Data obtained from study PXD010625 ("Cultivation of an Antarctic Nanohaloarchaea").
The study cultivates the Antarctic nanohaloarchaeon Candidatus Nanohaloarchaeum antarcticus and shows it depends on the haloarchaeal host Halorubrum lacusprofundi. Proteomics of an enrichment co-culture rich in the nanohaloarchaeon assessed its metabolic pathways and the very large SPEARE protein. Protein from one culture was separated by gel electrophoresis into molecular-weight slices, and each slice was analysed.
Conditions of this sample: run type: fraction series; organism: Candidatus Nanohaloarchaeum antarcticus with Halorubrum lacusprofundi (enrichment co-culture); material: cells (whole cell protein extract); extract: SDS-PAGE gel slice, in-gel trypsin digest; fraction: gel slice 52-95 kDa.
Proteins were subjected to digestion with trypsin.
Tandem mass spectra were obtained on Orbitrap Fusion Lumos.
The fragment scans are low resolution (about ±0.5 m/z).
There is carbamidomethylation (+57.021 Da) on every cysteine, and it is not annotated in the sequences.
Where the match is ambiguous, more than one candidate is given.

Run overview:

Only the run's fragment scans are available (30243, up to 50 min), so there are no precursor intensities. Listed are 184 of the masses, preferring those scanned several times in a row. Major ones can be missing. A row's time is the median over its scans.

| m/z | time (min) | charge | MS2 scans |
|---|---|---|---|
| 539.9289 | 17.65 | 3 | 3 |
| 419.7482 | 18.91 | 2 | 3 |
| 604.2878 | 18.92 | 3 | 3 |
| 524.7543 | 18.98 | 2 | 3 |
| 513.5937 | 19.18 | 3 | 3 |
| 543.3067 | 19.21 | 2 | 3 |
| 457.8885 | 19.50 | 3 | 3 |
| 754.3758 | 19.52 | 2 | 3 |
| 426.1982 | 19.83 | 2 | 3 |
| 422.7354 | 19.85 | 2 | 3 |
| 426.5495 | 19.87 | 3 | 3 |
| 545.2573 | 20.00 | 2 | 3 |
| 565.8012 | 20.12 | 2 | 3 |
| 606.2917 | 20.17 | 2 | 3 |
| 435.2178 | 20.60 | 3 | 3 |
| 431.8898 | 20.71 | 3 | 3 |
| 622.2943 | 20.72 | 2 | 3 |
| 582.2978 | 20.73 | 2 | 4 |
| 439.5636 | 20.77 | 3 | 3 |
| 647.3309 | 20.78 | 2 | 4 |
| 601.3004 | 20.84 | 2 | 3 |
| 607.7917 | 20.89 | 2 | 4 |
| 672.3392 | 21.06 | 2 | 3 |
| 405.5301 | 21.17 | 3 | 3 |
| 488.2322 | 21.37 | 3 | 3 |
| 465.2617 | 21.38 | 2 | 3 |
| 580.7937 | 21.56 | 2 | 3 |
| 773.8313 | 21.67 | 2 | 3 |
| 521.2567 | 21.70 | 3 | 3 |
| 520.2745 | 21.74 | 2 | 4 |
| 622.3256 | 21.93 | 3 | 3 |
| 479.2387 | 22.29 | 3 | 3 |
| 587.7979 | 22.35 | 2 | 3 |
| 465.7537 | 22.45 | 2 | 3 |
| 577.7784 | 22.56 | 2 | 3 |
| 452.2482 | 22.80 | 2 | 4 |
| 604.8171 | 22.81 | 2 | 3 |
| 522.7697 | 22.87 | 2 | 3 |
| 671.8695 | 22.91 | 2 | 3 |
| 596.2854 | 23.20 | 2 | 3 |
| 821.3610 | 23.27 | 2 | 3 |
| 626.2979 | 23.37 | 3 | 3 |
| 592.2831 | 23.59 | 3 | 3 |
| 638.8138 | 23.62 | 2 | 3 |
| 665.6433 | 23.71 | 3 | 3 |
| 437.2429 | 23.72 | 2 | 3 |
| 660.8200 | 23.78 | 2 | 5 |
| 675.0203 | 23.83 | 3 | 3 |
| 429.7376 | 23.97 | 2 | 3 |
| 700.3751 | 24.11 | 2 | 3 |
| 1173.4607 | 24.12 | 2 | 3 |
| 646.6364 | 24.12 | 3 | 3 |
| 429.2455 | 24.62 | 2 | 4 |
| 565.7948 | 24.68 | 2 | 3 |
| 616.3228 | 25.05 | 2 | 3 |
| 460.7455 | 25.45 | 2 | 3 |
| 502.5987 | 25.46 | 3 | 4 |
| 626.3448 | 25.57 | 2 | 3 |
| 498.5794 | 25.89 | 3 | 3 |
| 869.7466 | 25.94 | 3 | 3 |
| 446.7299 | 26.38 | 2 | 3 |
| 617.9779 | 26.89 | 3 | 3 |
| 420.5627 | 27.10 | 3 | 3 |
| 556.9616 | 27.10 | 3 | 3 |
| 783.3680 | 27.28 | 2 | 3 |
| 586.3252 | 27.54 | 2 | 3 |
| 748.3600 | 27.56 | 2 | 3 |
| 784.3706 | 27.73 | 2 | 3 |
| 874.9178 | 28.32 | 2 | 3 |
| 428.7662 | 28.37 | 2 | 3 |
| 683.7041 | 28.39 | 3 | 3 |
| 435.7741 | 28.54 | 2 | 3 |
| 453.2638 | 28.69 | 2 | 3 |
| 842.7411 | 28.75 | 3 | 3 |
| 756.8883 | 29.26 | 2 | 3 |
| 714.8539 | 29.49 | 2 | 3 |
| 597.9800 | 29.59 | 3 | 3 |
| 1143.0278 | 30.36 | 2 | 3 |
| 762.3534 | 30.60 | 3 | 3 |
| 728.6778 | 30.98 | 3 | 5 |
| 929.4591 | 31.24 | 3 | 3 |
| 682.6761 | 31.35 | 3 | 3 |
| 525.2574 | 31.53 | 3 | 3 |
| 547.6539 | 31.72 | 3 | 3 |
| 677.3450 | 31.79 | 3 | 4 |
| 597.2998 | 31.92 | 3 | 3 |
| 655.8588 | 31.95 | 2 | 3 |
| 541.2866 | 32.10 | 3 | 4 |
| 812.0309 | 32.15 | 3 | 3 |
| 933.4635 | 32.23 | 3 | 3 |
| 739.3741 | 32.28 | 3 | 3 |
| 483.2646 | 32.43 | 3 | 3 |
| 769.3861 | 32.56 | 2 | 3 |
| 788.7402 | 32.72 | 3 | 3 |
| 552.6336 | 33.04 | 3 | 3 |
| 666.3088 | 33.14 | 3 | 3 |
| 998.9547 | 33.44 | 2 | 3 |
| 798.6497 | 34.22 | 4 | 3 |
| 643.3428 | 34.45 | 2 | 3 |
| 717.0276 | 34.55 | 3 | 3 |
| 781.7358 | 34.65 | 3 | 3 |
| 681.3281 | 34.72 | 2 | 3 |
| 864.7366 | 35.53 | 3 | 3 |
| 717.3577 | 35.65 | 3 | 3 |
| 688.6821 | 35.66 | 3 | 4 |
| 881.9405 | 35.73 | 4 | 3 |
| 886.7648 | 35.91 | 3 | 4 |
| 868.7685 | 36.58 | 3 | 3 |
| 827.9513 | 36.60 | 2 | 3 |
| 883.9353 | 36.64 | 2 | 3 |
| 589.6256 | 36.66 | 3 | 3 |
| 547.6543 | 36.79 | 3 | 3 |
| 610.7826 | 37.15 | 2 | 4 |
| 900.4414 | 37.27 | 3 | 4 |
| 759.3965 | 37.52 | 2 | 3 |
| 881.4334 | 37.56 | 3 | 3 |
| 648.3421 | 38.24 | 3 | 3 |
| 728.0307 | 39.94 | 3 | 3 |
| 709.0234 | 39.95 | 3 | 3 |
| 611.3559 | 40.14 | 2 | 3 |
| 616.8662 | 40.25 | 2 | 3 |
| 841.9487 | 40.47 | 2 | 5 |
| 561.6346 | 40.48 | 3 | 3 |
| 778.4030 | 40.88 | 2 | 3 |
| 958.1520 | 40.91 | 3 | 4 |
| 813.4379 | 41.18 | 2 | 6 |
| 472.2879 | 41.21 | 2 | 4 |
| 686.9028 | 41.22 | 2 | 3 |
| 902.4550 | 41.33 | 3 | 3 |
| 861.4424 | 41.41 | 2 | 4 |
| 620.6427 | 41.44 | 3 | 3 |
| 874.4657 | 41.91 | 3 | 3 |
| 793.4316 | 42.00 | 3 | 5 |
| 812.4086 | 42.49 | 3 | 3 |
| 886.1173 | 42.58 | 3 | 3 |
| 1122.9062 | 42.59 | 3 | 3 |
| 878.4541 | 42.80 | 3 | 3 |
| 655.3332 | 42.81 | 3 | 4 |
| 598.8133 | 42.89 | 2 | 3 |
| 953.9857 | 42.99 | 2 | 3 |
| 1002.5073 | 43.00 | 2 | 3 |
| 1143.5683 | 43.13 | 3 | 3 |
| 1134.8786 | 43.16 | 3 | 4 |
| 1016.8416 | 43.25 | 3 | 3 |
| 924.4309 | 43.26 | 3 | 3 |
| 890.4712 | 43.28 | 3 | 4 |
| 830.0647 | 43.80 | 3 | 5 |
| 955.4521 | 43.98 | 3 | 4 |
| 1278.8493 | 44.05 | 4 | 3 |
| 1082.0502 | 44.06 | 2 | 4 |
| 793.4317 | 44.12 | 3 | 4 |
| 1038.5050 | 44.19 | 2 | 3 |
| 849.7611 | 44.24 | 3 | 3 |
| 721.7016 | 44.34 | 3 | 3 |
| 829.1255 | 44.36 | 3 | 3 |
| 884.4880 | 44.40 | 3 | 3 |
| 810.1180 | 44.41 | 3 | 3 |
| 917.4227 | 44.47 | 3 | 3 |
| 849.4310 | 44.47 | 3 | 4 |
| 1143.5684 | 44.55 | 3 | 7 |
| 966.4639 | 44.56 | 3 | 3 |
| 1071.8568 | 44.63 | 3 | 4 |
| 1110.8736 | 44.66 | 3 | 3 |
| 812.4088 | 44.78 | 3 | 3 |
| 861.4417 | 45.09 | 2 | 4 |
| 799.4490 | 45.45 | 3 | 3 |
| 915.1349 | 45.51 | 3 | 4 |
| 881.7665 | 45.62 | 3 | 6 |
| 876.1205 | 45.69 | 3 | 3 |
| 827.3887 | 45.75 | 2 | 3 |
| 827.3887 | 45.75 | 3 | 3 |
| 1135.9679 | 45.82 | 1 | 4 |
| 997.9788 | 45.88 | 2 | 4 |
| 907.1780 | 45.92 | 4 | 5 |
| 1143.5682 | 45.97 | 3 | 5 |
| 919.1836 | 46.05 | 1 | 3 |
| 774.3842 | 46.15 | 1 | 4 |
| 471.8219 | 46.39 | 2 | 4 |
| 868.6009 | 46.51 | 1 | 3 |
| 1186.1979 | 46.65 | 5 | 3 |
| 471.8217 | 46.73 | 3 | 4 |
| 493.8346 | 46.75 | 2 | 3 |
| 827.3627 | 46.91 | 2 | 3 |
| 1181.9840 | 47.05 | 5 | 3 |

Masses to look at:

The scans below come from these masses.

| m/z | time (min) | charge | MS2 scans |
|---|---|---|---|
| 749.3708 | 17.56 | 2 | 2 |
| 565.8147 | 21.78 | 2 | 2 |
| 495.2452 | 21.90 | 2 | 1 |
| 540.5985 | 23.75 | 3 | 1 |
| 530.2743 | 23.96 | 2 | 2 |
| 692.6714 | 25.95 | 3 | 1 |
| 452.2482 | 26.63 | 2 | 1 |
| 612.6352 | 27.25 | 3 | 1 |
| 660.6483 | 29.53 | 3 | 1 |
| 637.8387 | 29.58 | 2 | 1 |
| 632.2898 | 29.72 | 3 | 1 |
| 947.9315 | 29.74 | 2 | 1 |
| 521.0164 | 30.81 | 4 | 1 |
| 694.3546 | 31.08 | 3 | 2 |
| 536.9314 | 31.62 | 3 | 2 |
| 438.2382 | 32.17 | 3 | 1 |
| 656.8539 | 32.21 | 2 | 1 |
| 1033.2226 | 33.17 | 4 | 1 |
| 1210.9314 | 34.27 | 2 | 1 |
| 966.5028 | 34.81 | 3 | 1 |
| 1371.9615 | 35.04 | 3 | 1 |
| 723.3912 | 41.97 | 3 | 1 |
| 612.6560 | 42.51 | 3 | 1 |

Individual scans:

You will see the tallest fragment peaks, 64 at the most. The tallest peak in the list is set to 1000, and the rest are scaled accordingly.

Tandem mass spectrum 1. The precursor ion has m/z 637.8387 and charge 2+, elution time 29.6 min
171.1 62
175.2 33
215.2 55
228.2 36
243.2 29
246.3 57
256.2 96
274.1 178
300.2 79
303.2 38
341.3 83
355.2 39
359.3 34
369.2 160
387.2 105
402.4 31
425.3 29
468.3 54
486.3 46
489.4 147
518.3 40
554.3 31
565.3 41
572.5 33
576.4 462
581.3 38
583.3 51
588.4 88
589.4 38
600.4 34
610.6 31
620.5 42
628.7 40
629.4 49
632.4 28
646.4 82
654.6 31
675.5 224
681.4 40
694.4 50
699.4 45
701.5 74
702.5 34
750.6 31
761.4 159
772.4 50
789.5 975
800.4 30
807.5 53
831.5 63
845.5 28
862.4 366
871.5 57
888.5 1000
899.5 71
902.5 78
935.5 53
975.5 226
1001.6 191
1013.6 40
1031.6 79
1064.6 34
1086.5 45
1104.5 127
Sequence: DGTIVNVSSVAGR, almost certain, 99%
Assignments: 175.2 y1 +R | 303.2 y3 +AG | 402.4 y4 +V | 489.4 y5 +S | 576.4 y6 +S | 675.5 y7 +V | 789.5 y8 +N | 888.5 y9 +V | 1001.6 y10 +I | 274.1 b3 +DGT | 387.2 b4 +I | 486.3 b5 +V | 600.4 b6 +N | 699.4 b7 +V | 215.2 y2-NH3 | 772.4 y8-NH3 | 871.5 y9-NH3 | 256.2 b3-H2O | 369.2 b4-H2O | 468.3 b5-H2O | 583.3 b6-NH3 | 681.4 b7-H2O | 246.3 a3 | 359.3 a4 | 845.5 a9

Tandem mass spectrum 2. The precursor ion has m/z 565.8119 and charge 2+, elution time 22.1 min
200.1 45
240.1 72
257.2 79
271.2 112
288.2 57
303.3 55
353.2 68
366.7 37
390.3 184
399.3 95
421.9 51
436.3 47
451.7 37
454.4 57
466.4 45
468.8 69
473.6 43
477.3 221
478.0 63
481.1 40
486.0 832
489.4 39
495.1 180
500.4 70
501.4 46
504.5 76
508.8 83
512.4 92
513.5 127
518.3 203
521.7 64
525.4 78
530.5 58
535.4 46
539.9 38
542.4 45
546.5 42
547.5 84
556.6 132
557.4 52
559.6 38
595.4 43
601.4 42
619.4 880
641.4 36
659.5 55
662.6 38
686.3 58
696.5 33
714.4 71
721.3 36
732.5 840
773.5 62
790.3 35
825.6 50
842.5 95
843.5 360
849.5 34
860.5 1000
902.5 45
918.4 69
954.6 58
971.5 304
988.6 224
Sequence: AAQQLTQSGVK, almost certain, 99%
Assignments: 303.3 y3 +GVK | 390.3 y4 +S | 518.3 y5 +Q | 619.4 y6 +T | 732.5 y7 +L | 860.5 y8 +Q | 988.6 y9 +Q | 495.1 y9^2 | 271.2 b3 +AAQ | 399.3 b4 +Q | 512.4 b5 +L | 500.4 y5-H2O | 601.4 y6-H2O | 714.4 y7-H2O | 842.5 y8-H2O | 843.5 y8-NH3 | 971.5 y9-NH3 | 486.0 y9-H2O^2 | 595.4 b6-H2O

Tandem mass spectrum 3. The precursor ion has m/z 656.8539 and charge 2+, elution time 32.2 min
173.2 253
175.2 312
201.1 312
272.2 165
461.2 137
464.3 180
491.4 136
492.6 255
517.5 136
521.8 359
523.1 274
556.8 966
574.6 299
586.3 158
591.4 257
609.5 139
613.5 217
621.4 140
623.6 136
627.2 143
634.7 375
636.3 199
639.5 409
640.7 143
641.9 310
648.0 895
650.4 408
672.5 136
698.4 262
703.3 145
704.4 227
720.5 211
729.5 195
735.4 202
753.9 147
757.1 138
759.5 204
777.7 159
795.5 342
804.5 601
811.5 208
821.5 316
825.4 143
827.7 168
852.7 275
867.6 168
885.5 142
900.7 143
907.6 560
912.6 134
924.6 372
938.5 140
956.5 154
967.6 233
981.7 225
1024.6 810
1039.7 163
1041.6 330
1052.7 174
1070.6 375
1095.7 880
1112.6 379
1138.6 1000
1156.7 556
Sequence: SLAGYTEIFRR, almost certain, 99%
Assignments: 175.2 y1 +R | 591.4 y4 +IFR | 720.5 y5 +E | 821.5 y6 +T | 1041.6 y8 +GY | 1112.6 y9 +A | 556.8 y9^2 | 613.5 y10^2 +L | 201.1 b2 +SL | 272.2 b3 +A | 1138.6 b10 | 704.4 b7-H2O | 173.2 a2 | 464.3 a5 | 648.0 precursor-H2O^2

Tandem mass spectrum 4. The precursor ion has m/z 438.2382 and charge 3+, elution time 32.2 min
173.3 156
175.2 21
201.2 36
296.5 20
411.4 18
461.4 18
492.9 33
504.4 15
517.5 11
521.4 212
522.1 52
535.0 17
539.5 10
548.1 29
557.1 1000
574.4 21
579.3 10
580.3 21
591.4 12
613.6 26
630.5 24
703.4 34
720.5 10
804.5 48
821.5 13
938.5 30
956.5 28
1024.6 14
Same neutral mass as scan 3, at another charge and at about the same time. The peaks in common include that scan's b2, y1, y5, y6, y9^2 and y10^2.
Sequence: SLAGYTEIFRR, almost certain, 99%
Assignments: 175.2 y1 +R | 720.5 y5 | 821.5 y6 +T | 492.9 y7^2 +Y | 521.4 y8^2 +G | 557.1 y9^2 +A | 613.6 y10^2 +L | 201.2 b2 +SL | 574.4 y4-NH3 | 703.4 y5-NH3 | 804.5 y6-NH3 | 173.3 a2

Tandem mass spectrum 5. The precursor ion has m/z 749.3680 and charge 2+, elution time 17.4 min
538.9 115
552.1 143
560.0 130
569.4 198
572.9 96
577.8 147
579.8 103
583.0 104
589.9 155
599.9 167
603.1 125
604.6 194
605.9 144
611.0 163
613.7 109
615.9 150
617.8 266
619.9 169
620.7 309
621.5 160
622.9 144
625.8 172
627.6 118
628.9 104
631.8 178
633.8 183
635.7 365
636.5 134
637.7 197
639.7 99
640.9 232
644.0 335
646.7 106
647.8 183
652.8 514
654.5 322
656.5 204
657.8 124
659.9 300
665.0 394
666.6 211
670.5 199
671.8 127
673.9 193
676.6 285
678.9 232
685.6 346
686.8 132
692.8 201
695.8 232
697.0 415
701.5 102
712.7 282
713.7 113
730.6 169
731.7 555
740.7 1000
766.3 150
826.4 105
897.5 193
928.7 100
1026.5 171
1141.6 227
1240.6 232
Sequence: EKVDEAQEHREK, almost certain, 99%
Assignments: 569.4 y4 | 826.4 y6 +QE | 897.5 y7 +A | 1026.5 y8 +E | 1141.6 y9 +D | 1240.6 y10 +V | 620.7 y10^2 | 740.7 precursor-H2O^2

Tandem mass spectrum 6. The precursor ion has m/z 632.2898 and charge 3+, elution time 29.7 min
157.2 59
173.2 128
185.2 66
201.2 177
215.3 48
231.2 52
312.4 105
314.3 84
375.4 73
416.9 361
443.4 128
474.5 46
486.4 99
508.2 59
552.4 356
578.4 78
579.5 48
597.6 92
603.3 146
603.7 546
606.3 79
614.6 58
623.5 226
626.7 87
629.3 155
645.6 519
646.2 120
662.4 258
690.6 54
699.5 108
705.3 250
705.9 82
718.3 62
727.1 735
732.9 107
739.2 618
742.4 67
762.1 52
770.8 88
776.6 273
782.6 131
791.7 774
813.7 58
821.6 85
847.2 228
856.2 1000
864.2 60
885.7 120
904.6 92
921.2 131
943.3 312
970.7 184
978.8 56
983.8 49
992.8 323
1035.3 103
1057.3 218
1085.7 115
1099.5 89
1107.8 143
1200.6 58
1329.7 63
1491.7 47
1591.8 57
Sequence: SPEEYWGVDERGDLSR, almost certain, 99%
Assignments: 375.4 y3 +LSR | 416.9 y7^2 | 474.5 y8^2 +D | 552.4 y10^2 +GV | 645.6 y11^2 +W | 727.1 y12^2 +Y | 791.7 y13^2 +E | 856.2 y14^2 +E | 904.6 y15^2 +P | 603.7 y15^3 | 185.2 b2 +SP | 314.3 b3 +E | 443.4 b4 +E | 606.3 b5 +Y | 782.6 y13-H2O^2 | 626.7 precursor-H2O^3

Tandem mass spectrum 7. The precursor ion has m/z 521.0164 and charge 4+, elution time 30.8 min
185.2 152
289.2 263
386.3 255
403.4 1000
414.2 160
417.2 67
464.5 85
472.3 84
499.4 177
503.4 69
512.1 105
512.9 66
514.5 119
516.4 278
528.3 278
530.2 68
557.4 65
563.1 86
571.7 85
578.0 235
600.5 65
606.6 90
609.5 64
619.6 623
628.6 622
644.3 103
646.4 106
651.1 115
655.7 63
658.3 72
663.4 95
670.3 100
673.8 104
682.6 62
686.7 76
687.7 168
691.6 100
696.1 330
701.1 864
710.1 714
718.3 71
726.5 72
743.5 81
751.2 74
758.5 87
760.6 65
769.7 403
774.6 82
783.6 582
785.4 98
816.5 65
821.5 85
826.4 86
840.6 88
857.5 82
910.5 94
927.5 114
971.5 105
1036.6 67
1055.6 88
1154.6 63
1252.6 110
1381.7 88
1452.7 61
Sequence: IAESEKYPHVTYFLNGGR, almost certain, 99%
Assignments: 289.2 y3 +GGR | 403.4 y4 +N | 516.4 y5 +L | 663.4 y6 +F | 826.4 y7 +Y | 927.5 y8 +T | 464.5 y8^2 | 185.2 b2 +IA | 530.2 b5 +ESE | 658.3 b6 +K | 821.5 b7 +Y | 1055.6 b9 +PH | 528.3 b9^2 | 1154.6 b10 +V | 578.0 b10^2 | 628.6 b11^2 +T | 710.1 b12^2 +Y | 783.6 b13^2 +F | 499.4 y5-NH3 | 646.4 y6-NH3 | 910.5 y8-NH3 | 619.6 b11-H2O^2 | 701.1 b12-H2O^2 | 774.6 b13-H2O^2

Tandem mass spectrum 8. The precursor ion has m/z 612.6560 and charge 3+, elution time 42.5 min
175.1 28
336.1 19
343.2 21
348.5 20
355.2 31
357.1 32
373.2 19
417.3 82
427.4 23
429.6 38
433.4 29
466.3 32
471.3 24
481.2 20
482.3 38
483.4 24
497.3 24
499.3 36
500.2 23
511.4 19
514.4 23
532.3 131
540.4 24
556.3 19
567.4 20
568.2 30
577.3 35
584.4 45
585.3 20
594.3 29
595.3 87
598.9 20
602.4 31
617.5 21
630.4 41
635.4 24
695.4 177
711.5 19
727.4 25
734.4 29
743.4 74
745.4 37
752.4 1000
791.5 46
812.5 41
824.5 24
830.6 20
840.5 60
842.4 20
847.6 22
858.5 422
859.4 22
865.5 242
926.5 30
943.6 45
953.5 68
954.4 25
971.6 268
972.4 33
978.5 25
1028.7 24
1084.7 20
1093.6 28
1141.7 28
Sequence: no confident match

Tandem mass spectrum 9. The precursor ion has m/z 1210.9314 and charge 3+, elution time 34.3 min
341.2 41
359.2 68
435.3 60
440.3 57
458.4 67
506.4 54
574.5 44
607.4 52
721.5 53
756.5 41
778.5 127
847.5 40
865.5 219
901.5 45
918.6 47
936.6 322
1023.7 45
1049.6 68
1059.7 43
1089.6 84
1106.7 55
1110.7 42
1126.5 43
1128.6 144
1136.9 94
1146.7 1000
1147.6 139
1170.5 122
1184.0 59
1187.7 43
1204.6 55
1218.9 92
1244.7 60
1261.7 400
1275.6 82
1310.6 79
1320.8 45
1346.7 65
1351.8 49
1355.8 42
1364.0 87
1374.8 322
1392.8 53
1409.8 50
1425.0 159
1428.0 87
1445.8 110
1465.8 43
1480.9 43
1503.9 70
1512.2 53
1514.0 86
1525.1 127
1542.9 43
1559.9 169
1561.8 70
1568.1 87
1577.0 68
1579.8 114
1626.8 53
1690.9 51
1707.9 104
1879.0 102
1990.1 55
Sequence: no peptide assigned

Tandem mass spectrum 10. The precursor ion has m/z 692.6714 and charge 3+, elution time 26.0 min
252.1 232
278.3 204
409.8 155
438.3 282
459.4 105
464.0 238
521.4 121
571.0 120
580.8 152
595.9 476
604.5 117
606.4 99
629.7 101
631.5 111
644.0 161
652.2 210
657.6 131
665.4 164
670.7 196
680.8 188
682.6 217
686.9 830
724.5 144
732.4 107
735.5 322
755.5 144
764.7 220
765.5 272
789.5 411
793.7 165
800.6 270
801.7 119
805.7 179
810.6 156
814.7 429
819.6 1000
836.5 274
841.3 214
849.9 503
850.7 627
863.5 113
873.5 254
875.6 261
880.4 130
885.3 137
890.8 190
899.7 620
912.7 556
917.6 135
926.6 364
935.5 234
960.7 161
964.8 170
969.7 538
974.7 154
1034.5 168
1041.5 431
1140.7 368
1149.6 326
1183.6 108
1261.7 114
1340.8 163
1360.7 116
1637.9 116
Sequence: HNGEPAETVVDHGQGVAVMK picked at isotope +1, almost certain, 99%
Assignments: 278.3 y2 +MK | 604.5 y6 | 732.4 y7 +Q | 789.5 y8 +G | 926.6 y9 +H | 464.0 y9^2 | 1041.5 y10 +D | 521.4 y10^2 | 1140.7 y11 +V | 571.0 y11^2 | 1340.8 y13 +TV | 670.7 y13^2 | 1637.9 y16 +PAE | 819.6 y16^2 | 912.7 y18^2 +GE | 969.7 y19^2 +N | 252.1 b2 +HN | 438.3 b4 +GE | 606.4 b6 +PA | 836.5 b8 +ET | 935.5 b9 +V | 1034.5 b10 +V | 1149.6 b11 +D | 814.7 b16^2 | 849.9 b17^2 +A | 899.7 b18^2 +V | 810.6 y16-H2O^2 | 960.7 y19-H2O^2 | 917.6 b9-H2O | 644.0 b12^2 or b19^3 | 735.5 y14^2 or b7

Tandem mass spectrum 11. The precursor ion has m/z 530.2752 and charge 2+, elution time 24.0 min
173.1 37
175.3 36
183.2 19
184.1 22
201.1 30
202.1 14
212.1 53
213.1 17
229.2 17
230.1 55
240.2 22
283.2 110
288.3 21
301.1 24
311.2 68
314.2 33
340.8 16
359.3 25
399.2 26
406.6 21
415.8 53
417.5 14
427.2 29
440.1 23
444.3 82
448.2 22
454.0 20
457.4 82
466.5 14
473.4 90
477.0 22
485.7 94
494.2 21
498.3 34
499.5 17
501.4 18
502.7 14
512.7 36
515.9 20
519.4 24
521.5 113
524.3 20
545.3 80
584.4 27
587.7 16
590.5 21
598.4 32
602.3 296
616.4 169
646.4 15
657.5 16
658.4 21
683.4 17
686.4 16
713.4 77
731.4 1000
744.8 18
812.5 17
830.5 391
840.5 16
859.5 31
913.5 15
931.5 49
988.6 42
Sequence: AGTVEENALR, almost certain, 99%
Assignments: 175.3 y1 +R | 288.3 y2 +L | 359.3 y3 +A | 473.4 y4 +N | 602.3 y5 +E | 731.4 y6 +E | 830.5 y7 +V | 415.8 y7^2 | 931.5 y8 +T | 988.6 y9 +G | 230.1 b3 +AGT | 584.4 y5-H2O | 713.4 y6-H2O | 457.4 y8-H2O^2 | 485.7 y9-H2O^2 | 212.1 b3-H2O | 311.2 b4-H2O | 521.5 precursor-H2O^2

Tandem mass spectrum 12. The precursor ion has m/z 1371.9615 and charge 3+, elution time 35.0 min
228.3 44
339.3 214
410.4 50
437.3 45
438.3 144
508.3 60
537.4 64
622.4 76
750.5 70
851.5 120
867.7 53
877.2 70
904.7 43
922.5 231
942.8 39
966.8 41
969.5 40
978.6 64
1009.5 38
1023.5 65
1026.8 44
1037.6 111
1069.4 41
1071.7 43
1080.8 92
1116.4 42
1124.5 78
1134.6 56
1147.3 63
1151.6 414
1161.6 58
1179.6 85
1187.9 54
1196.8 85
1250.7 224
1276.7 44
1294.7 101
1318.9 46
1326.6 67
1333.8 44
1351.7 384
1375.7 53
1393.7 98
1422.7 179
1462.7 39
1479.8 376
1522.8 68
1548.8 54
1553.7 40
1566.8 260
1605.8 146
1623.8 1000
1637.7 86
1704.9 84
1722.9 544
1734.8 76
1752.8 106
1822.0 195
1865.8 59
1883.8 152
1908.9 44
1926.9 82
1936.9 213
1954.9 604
Sequence: ESGQNLGAEHGVDVEDDMAPIQVVGSGATVNDATQNAFDR, almost certain, 99%
Assignments: 437.3 y3 +FDR | 508.3 y4 +A | 622.4 y5 +N | 750.5 y6 +Q | 851.5 y7 +T | 922.5 y8 +A | 1037.6 y9 +D | 1151.6 y10 +N | 1250.7 y11 +V | 1351.7 y12 +T | 1422.7 y13 +A | 1479.8 y14 +G | 1566.8 y15 +S | 1623.8 y16 +G | 1722.9 y17 +V | 1822.0 y18 +V | 1080.8 y21^2 +PIQ | 1116.4 y22^2 +A | 1023.5 b10 | 1179.6 b12 +GV | 1294.7 b13 +D | 1393.7 b14 +V | 1522.8 b15 +E | 1637.7 b16 +D | 1752.8 b17 +D | 877.2 b17^2 | 1883.8 b18 +M | 1954.9 b19 +A | 1026.8 b20^2 +P | 1147.3 b22^2 +IQ | 1196.8 b23^2 +V | 1134.6 y10-NH3 | 1333.8 y12-H2O | 1462.7 y14-NH3 | 1548.8 y15-H2O | 1704.9 y17-H2O | 1071.7 y21-H2O^2 | 1161.6 b12-H2O | 1276.7 b13-H2O | 1375.7 b14-H2O | 1865.8 b18-H2O | 1936.9 b19-H2O | 1926.9 a19 | 1605.8 y16-H2O or y31-H2O^2

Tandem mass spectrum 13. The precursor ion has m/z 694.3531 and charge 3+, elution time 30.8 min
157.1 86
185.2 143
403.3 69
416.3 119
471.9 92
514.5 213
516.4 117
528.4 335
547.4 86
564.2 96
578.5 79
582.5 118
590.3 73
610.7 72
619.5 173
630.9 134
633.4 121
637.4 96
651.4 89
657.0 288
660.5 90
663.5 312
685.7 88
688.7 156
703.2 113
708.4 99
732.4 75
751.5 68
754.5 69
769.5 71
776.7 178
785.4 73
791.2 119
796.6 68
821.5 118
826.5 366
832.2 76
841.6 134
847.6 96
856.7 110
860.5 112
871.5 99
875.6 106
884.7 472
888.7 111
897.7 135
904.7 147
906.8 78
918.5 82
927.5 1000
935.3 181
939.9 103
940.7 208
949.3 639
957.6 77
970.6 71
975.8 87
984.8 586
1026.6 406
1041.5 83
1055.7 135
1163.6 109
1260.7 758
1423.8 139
Same neutral mass as scan 7, in a different charge state and at about the same time. The peaks in common include that scan's b7, b9, b9^2, y4, y5, y6, y7 and y8.
Sequence: IAESEKYPHVTYFLNGGR, almost certain, 99%
Assignments: 403.3 y4 | 516.4 y5 +L | 663.5 y6 +F | 826.5 y7 +Y | 927.5 y8 +T | 1026.6 y9 +V | 1163.6 y10 +H | 582.5 y10^2 | 1260.7 y11 +P | 630.9 y11^2 | 1423.8 y12 +Y | 776.7 y13^2 +K | 884.7 y15^2 +SE | 590.3 y15^3 | 949.3 y16^2 +E | 633.4 y16^3 | 984.8 y17^2 +A | 657.0 y17^3 | 185.2 b2 +IA | 821.5 b7 | 918.5 b8 +P | 1055.7 b9 +H | 528.4 b9^2 | 832.2 y14-H2O^2 | 875.6 y15-H2O^2 | 619.5 b11-H2O^2 | 157.1 a2 or y1-H2O | 688.7 precursor-H2O^3

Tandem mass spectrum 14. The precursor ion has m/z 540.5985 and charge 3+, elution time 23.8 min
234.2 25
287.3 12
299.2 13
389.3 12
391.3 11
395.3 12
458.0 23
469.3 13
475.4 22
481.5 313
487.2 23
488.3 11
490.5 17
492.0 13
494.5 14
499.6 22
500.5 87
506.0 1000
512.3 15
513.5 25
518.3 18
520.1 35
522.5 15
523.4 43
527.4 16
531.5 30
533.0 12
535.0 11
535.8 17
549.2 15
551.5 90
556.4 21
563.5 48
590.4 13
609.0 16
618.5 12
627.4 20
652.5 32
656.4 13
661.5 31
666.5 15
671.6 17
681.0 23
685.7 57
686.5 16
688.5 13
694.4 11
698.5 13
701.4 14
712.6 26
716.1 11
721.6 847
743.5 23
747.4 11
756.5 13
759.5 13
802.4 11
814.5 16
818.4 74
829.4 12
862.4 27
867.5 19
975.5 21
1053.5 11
Sequence: no peptide assigned

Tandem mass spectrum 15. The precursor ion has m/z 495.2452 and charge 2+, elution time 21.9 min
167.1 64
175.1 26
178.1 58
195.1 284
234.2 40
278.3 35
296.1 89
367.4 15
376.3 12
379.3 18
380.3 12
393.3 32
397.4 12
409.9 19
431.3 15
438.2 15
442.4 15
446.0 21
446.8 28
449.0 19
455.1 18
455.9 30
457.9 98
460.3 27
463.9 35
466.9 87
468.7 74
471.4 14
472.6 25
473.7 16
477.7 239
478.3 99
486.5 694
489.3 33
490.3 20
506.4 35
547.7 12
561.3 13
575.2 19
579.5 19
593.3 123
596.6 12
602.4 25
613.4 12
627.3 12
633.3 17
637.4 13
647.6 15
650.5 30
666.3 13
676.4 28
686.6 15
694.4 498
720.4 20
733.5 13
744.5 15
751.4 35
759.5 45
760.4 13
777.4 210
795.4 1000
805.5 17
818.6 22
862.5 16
Sequence: GHTTSLSMR, almost certain, 99%
Assignments: 175.1 y1 +R | 393.3 y3 +SM | 506.4 y4 +L | 593.3 y5 +S | 694.4 y6 +T | 795.4 y7 +T | 466.9 y8^2 +H | 195.1 b2 +GH | 296.1 b3 +T | 489.3 y4-NH3 | 676.4 y6-H2O | 777.4 y7-H2O | 457.9 y8-H2O^2 | 178.1 b2-NH3 | 278.3 b3-H2O | 167.1 a2 | 486.5 precursor-H2O^2

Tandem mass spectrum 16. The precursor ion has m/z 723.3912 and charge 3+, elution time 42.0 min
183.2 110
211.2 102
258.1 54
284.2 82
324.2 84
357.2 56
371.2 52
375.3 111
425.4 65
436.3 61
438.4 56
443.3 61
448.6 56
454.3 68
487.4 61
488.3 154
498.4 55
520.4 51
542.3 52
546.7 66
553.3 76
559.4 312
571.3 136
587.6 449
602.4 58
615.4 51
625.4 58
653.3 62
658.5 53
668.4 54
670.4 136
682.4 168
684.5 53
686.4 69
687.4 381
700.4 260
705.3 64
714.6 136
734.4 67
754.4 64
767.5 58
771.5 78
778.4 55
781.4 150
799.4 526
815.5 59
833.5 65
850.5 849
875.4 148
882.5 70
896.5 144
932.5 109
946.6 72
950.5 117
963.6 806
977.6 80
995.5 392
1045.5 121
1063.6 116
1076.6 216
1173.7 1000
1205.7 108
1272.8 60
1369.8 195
Sequence: EALEQEVPVPIIYQALAER, almost certain, 99%
Assignments: 375.3 y3 +AER | 488.3 y4 +L | 559.4 y5 +A | 687.4 y6 +Q | 850.5 y7 +Y | 963.6 y8 +I | 1076.6 y9 +I | 1173.7 y10 +P | 587.6 y10^2 | 1272.8 y11 +V | 1369.8 y12 +P | 443.3 b4 | 571.3 b5 +Q | 700.4 b6 +E | 799.4 b7 +V | 896.5 b8 +P | 995.5 b9 +V | 498.4 b9^2 | 546.7 b10^2 +P | 1205.7 b11 +I | 357.2 y3-H2O | 542.3 y5-NH3 | 670.4 y6-NH3 | 833.5 y7-NH3 | 946.6 y8-NH3 | 183.2 b2-H2O | 553.3 b5-H2O | 682.4 b6-H2O | 781.4 b7-H2O | 977.6 b9-H2O | 771.5 a7

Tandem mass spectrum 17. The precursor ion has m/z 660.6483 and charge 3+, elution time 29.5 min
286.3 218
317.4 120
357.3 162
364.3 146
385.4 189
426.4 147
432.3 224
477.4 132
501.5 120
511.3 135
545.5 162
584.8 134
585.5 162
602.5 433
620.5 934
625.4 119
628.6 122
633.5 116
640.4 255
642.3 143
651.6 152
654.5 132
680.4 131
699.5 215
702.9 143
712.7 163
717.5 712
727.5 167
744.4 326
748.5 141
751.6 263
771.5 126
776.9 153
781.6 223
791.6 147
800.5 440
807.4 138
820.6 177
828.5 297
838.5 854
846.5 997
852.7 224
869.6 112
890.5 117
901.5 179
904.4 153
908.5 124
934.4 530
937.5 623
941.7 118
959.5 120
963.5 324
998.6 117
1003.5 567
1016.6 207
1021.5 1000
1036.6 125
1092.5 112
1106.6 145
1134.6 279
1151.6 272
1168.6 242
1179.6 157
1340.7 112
Sequence: IYAREDADSIEDGLDAAR, almost certain, 99%
Assignments: 432.3 y4 | 545.5 y5 +L | 602.5 y6 +G | 717.5 y7 +D | 846.5 y8 +E | 959.5 y9 +I | 852.7 y16^2 | 633.5 b5 | 748.5 b6 +D | 1021.5 b9 +ADS | 511.3 b9^2 | 1134.6 b10 +I | 828.5 y8-H2O | 1003.5 b9-H2O | 317.4 y3 or b5^2 | 934.4 y17^2 or b8

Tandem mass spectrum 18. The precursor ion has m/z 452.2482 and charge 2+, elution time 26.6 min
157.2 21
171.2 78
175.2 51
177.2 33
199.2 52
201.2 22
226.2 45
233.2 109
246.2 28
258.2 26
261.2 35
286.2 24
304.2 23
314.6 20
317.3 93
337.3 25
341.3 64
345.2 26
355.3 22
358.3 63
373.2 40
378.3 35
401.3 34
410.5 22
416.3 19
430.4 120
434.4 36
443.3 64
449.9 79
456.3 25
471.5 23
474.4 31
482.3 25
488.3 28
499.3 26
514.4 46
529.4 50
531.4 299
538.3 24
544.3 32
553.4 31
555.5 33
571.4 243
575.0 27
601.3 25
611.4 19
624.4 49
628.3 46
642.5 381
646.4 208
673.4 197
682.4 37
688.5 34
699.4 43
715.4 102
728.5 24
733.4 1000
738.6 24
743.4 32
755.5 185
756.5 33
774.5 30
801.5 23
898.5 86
Sequence: GLSDTLAAR, almost certain, 99%
Assignments: 175.2 y1 +R | 246.2 y2 +A | 317.3 y3 +A | 430.4 y4 +L | 531.4 y5 +T | 646.4 y6 +D | 733.4 y7 +S | 171.2 b2 +GL | 258.2 b3 +S | 373.2 b4 +D | 474.4 b5 +T | 157.2 y1-H2O | 514.4 y5-NH3 | 628.3 y6-H2O | 715.4 y7-H2O | 355.3 b4-H2O | 456.3 b5-H2O | 345.2 a4

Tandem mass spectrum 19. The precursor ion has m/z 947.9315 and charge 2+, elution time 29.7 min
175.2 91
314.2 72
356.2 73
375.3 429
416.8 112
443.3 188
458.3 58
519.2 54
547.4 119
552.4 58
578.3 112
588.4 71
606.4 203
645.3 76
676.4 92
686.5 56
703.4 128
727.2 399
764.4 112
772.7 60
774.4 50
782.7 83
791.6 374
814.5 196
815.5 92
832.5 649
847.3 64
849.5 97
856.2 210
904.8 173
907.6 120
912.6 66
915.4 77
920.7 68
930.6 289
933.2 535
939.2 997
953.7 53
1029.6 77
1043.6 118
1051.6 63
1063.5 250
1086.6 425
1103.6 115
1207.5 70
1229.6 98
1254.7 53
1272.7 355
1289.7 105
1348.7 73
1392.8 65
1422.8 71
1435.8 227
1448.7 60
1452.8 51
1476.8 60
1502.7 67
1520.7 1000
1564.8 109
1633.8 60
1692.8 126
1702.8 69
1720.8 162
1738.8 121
The same neutral mass as scan 6, at another charge and at about the same time. Recurring here: that scan's b5, y3, y10^2, y11^2, y12^2, y13^2, y14^2 and y15^2.
Sequence: SPEEYWGVDERGDLSR, almost certain, 99%
Assignments: 175.2 y1 +R | 375.3 y3 +LS | 547.4 y5 +GD | 703.4 y6 +R | 832.5 y7 +E | 1103.6 y10 +GVD | 552.4 y10^2 | 1289.7 y11 +W | 645.3 y11^2 | 1452.8 y12 +Y | 727.2 y12^2 | 791.6 y13^2 +E | 856.2 y14^2 +E | 904.8 y15^2 +P | 314.2 b3 +SPE | 443.3 b4 +E | 606.4 b5 +Y | 849.5 b7 +WG | 1063.5 b9 +VD | 1348.7 b11 +ER | 1520.7 b13 +GD | 1633.8 b14 +L | 1720.8 b15 +S | 686.5 y6-NH3 | 814.5 y7-H2O | 1029.6 y9-NH3 | 1086.6 y10-NH3 | 1272.7 y11-NH3 | 1435.8 y12-NH3 | 1564.8 y13-NH3 | 588.4 b5-H2O | 774.4 b6-H2O | 1502.7 b13-H2O | 1702.8 b15-H2O | 578.3 a5 | 764.4 a6 | 930.6 y8-NH3 or b8-H2O | 1692.8 y14-H2O or a15 | 939.2 precursor-H2O^2

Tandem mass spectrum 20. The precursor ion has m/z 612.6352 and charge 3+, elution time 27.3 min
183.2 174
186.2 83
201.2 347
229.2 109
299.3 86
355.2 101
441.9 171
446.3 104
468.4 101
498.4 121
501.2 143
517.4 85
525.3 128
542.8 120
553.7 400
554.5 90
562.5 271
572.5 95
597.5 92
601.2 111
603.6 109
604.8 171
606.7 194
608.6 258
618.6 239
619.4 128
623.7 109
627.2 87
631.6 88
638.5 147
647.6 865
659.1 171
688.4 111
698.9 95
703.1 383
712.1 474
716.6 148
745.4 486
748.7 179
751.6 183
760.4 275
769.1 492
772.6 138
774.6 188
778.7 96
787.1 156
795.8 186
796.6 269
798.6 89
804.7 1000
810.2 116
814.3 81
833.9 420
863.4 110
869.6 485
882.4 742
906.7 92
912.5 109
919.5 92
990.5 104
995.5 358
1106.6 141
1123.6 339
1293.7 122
Sequence: EVANEGIQIHGGYGYTK, almost certain, 99%
Assignments: 468.4 y4 | 688.4 y6 +GY | 745.4 y7 +G | 882.4 y8 +H | 441.9 y8^2 | 995.5 y9 +I | 498.4 y9^2 | 1123.6 y10 +Q | 562.5 y10^2 | 1293.7 y12 +GI | 647.6 y12^2 | 712.1 y13^2 +E | 769.1 y14^2 +N | 804.7 y15^2 +A | 229.2 b2 +EV | 603.6 b12^2 | 638.5 y12-H2O^2 | 703.1 y13-H2O^2 | 525.3 b5-H2O | 201.2 a2 | 606.7 precursor-H2O^3

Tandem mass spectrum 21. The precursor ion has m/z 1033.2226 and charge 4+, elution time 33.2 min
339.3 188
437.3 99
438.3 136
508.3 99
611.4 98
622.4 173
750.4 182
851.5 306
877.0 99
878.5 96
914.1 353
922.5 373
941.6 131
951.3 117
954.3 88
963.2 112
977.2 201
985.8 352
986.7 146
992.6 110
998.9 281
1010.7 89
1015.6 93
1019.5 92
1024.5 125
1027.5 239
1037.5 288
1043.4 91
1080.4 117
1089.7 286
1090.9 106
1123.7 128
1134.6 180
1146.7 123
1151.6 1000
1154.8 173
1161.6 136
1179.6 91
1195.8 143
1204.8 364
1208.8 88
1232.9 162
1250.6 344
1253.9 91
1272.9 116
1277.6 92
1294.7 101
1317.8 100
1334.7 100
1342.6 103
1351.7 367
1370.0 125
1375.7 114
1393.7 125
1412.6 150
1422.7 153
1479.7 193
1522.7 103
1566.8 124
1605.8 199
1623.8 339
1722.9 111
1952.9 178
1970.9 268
Relative to scan 12, this peptide measures about 16.00 Da heavier. The peaks in common include that scan's y10, y11, y12, y13, y14, y15, y16 and y17. Moved by the same mass, divided by the ion's charge: that scan's b19 to 1970.9, b23^2 to 1204.8.
Sequence: ESGQNLGAEHGVDVEDDM[+15.9949]APIQVVGSGATVNDATQNAFDR, almost certain, 99%
Assignments: 437.3 y3 +FDR | 508.3 y4 +A | 622.4 y5 +N | 750.4 y6 +Q | 851.5 y7 +T | 922.5 y8 +A | 1037.5 y9 +D | 1151.6 y10 +N | 1250.6 y11 +V | 1351.7 y12 +T | 1422.7 y13 +A | 1479.7 y14 +G | 1566.8 y15 +S | 1623.8 y16 +G | 1722.9 y17 +V | 1179.6 b12 | 1294.7 b13 +D | 1393.7 b14 +V | 1522.7 b15 +E | 877.0 b17^2 +DD | 1970.9 b19 +M[+15.9949]A | 985.8 b19^2 | 1204.8 b23^2 | 1019.5 y9-H2O | 1134.6 y10-NH3 | 1605.8 y16-H2O | 611.4 b6-H2O | 1161.6 b12-H2O | 1277.6 b13-NH3 | 1375.7 b14-H2O | 1952.9 b19-H2O | 1195.8 b23-H2O^2 | 1080.4 b11 or y21^2 | 1334.7 y12-NH3 or y39^3

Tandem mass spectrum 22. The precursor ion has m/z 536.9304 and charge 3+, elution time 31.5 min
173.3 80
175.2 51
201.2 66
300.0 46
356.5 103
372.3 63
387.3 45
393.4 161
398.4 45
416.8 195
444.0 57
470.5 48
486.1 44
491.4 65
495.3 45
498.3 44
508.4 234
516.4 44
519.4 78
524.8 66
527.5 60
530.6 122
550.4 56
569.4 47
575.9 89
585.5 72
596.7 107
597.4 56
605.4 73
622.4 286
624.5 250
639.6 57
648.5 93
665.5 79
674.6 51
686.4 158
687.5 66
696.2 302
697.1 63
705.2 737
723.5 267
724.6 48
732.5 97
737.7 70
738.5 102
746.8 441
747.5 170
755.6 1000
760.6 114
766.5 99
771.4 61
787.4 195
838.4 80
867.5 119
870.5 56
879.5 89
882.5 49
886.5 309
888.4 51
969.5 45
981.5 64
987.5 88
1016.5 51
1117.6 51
Sequence: VTLRDWDTNDFAR, almost certain, 99%
Assignments: 175.2 y1 +R | 393.4 y3 +FA | 508.4 y4 +D | 622.4 y5 +N | 723.5 y6 +T | 838.4 y7 +D | 648.5 y10^2 +RDW | 705.2 y11^2 +L | 755.6 y12^2 +T | 201.2 b2 +VT | 470.5 b4 +LR | 585.5 b5 +D | 771.4 b6 +W | 886.5 b7 +D | 444.0 b7^2 | 987.5 b8 +T | 605.4 y5-NH3 | 696.2 y11-H2O^2 | 969.5 b8-H2O | 173.3 a2 | 724.6 y6 M+1

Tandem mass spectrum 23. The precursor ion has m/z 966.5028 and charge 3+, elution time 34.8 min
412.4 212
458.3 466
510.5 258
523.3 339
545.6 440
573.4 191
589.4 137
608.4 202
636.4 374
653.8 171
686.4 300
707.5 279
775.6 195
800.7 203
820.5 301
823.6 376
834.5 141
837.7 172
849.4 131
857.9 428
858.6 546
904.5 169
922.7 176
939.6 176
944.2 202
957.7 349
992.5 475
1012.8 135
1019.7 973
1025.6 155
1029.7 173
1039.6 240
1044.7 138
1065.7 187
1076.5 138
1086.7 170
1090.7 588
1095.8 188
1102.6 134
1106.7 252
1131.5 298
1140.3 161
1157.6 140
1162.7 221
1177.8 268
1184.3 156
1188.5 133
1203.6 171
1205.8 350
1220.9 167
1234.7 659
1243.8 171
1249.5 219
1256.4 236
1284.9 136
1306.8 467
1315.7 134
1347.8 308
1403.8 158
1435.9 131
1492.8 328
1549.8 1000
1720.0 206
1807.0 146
Sequence: AGGTVHIAIGDNAGIGGETDAPVHLDGILR picked at isotope +1, almost certain, 99%
Assignments: 458.3 y4 | 573.4 y5 +D | 686.4 y6 +L | 823.6 y7 +H | 412.4 y7^2 | 922.7 y8 +V | 1019.7 y9 +P | 510.5 y9^2 | 1090.7 y10 +A | 1205.8 y11 +D | 1306.8 y12 +T | 653.8 y12^2 | 1435.9 y13 +E | 1492.8 y14 +G | 1549.8 y15 +G | 775.6 y15^2 | 1720.0 y17 +GI | 1095.8 y22^2 | 1131.5 y23^2 +A | 1256.4 y25^2 +HI | 523.3 b6 | 636.4 b7 +I | 707.5 b8 +A | 820.5 b9 +I | 992.5 b11 +GD | 1177.8 b13 +NA | 589.4 b13^2 | 1234.7 b14 +G | 1347.8 b15 +I | 1807.0 b20 | 939.6 b21^2 +A | 1162.7 b25^2 | 944.2 y19-H2O^2 | 1086.7 y22-H2O^2 | 608.4 a7

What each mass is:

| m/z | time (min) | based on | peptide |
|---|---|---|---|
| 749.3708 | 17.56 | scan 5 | EKVDEAQEHREK |
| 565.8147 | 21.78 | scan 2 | AAQQLTQSGVK |
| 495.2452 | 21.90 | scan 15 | GHTTSLSMR |
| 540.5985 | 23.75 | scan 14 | unknown |
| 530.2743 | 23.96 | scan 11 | AGTVEENALR |
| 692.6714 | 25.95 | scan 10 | HNGEPAETVVDHGQGVAVMK picked at isotope +1 |
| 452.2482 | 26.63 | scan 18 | GLSDTLAAR |
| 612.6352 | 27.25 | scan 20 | EVANEGIQIHGGYGYTK |
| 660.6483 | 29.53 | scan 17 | IYAREDADSIEDGLDAAR |
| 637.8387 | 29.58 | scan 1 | DGTIVNVSSVAGR |
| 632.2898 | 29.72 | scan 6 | SPEEYWGVDERGDLSR |
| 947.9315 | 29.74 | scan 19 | SPEEYWGVDERGDLSR |
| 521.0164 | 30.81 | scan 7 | IAESEKYPHVTYFLNGGR |
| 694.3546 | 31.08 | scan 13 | IAESEKYPHVTYFLNGGR |
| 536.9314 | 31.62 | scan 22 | VTLRDWDTNDFAR |
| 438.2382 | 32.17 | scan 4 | SLAGYTEIFRR |
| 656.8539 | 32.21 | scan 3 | SLAGYTEIFRR |
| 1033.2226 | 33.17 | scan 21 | ESGQNLGAEHGVDVEDDM[+15.9949]APIQVVGSGATVNDATQNAFDR |
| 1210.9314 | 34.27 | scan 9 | unknown |
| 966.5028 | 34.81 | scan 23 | AGGTVHIAIGDNAGIGGETDAPVHLDGILR picked at isotope +1 |
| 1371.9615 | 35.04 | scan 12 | ESGQNLGAEHGVDVEDDMAPIQVVGSGATVNDATQNAFDR |
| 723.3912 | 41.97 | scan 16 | EALEQEVPVPIIYQALAER |
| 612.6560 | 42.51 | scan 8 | unknown |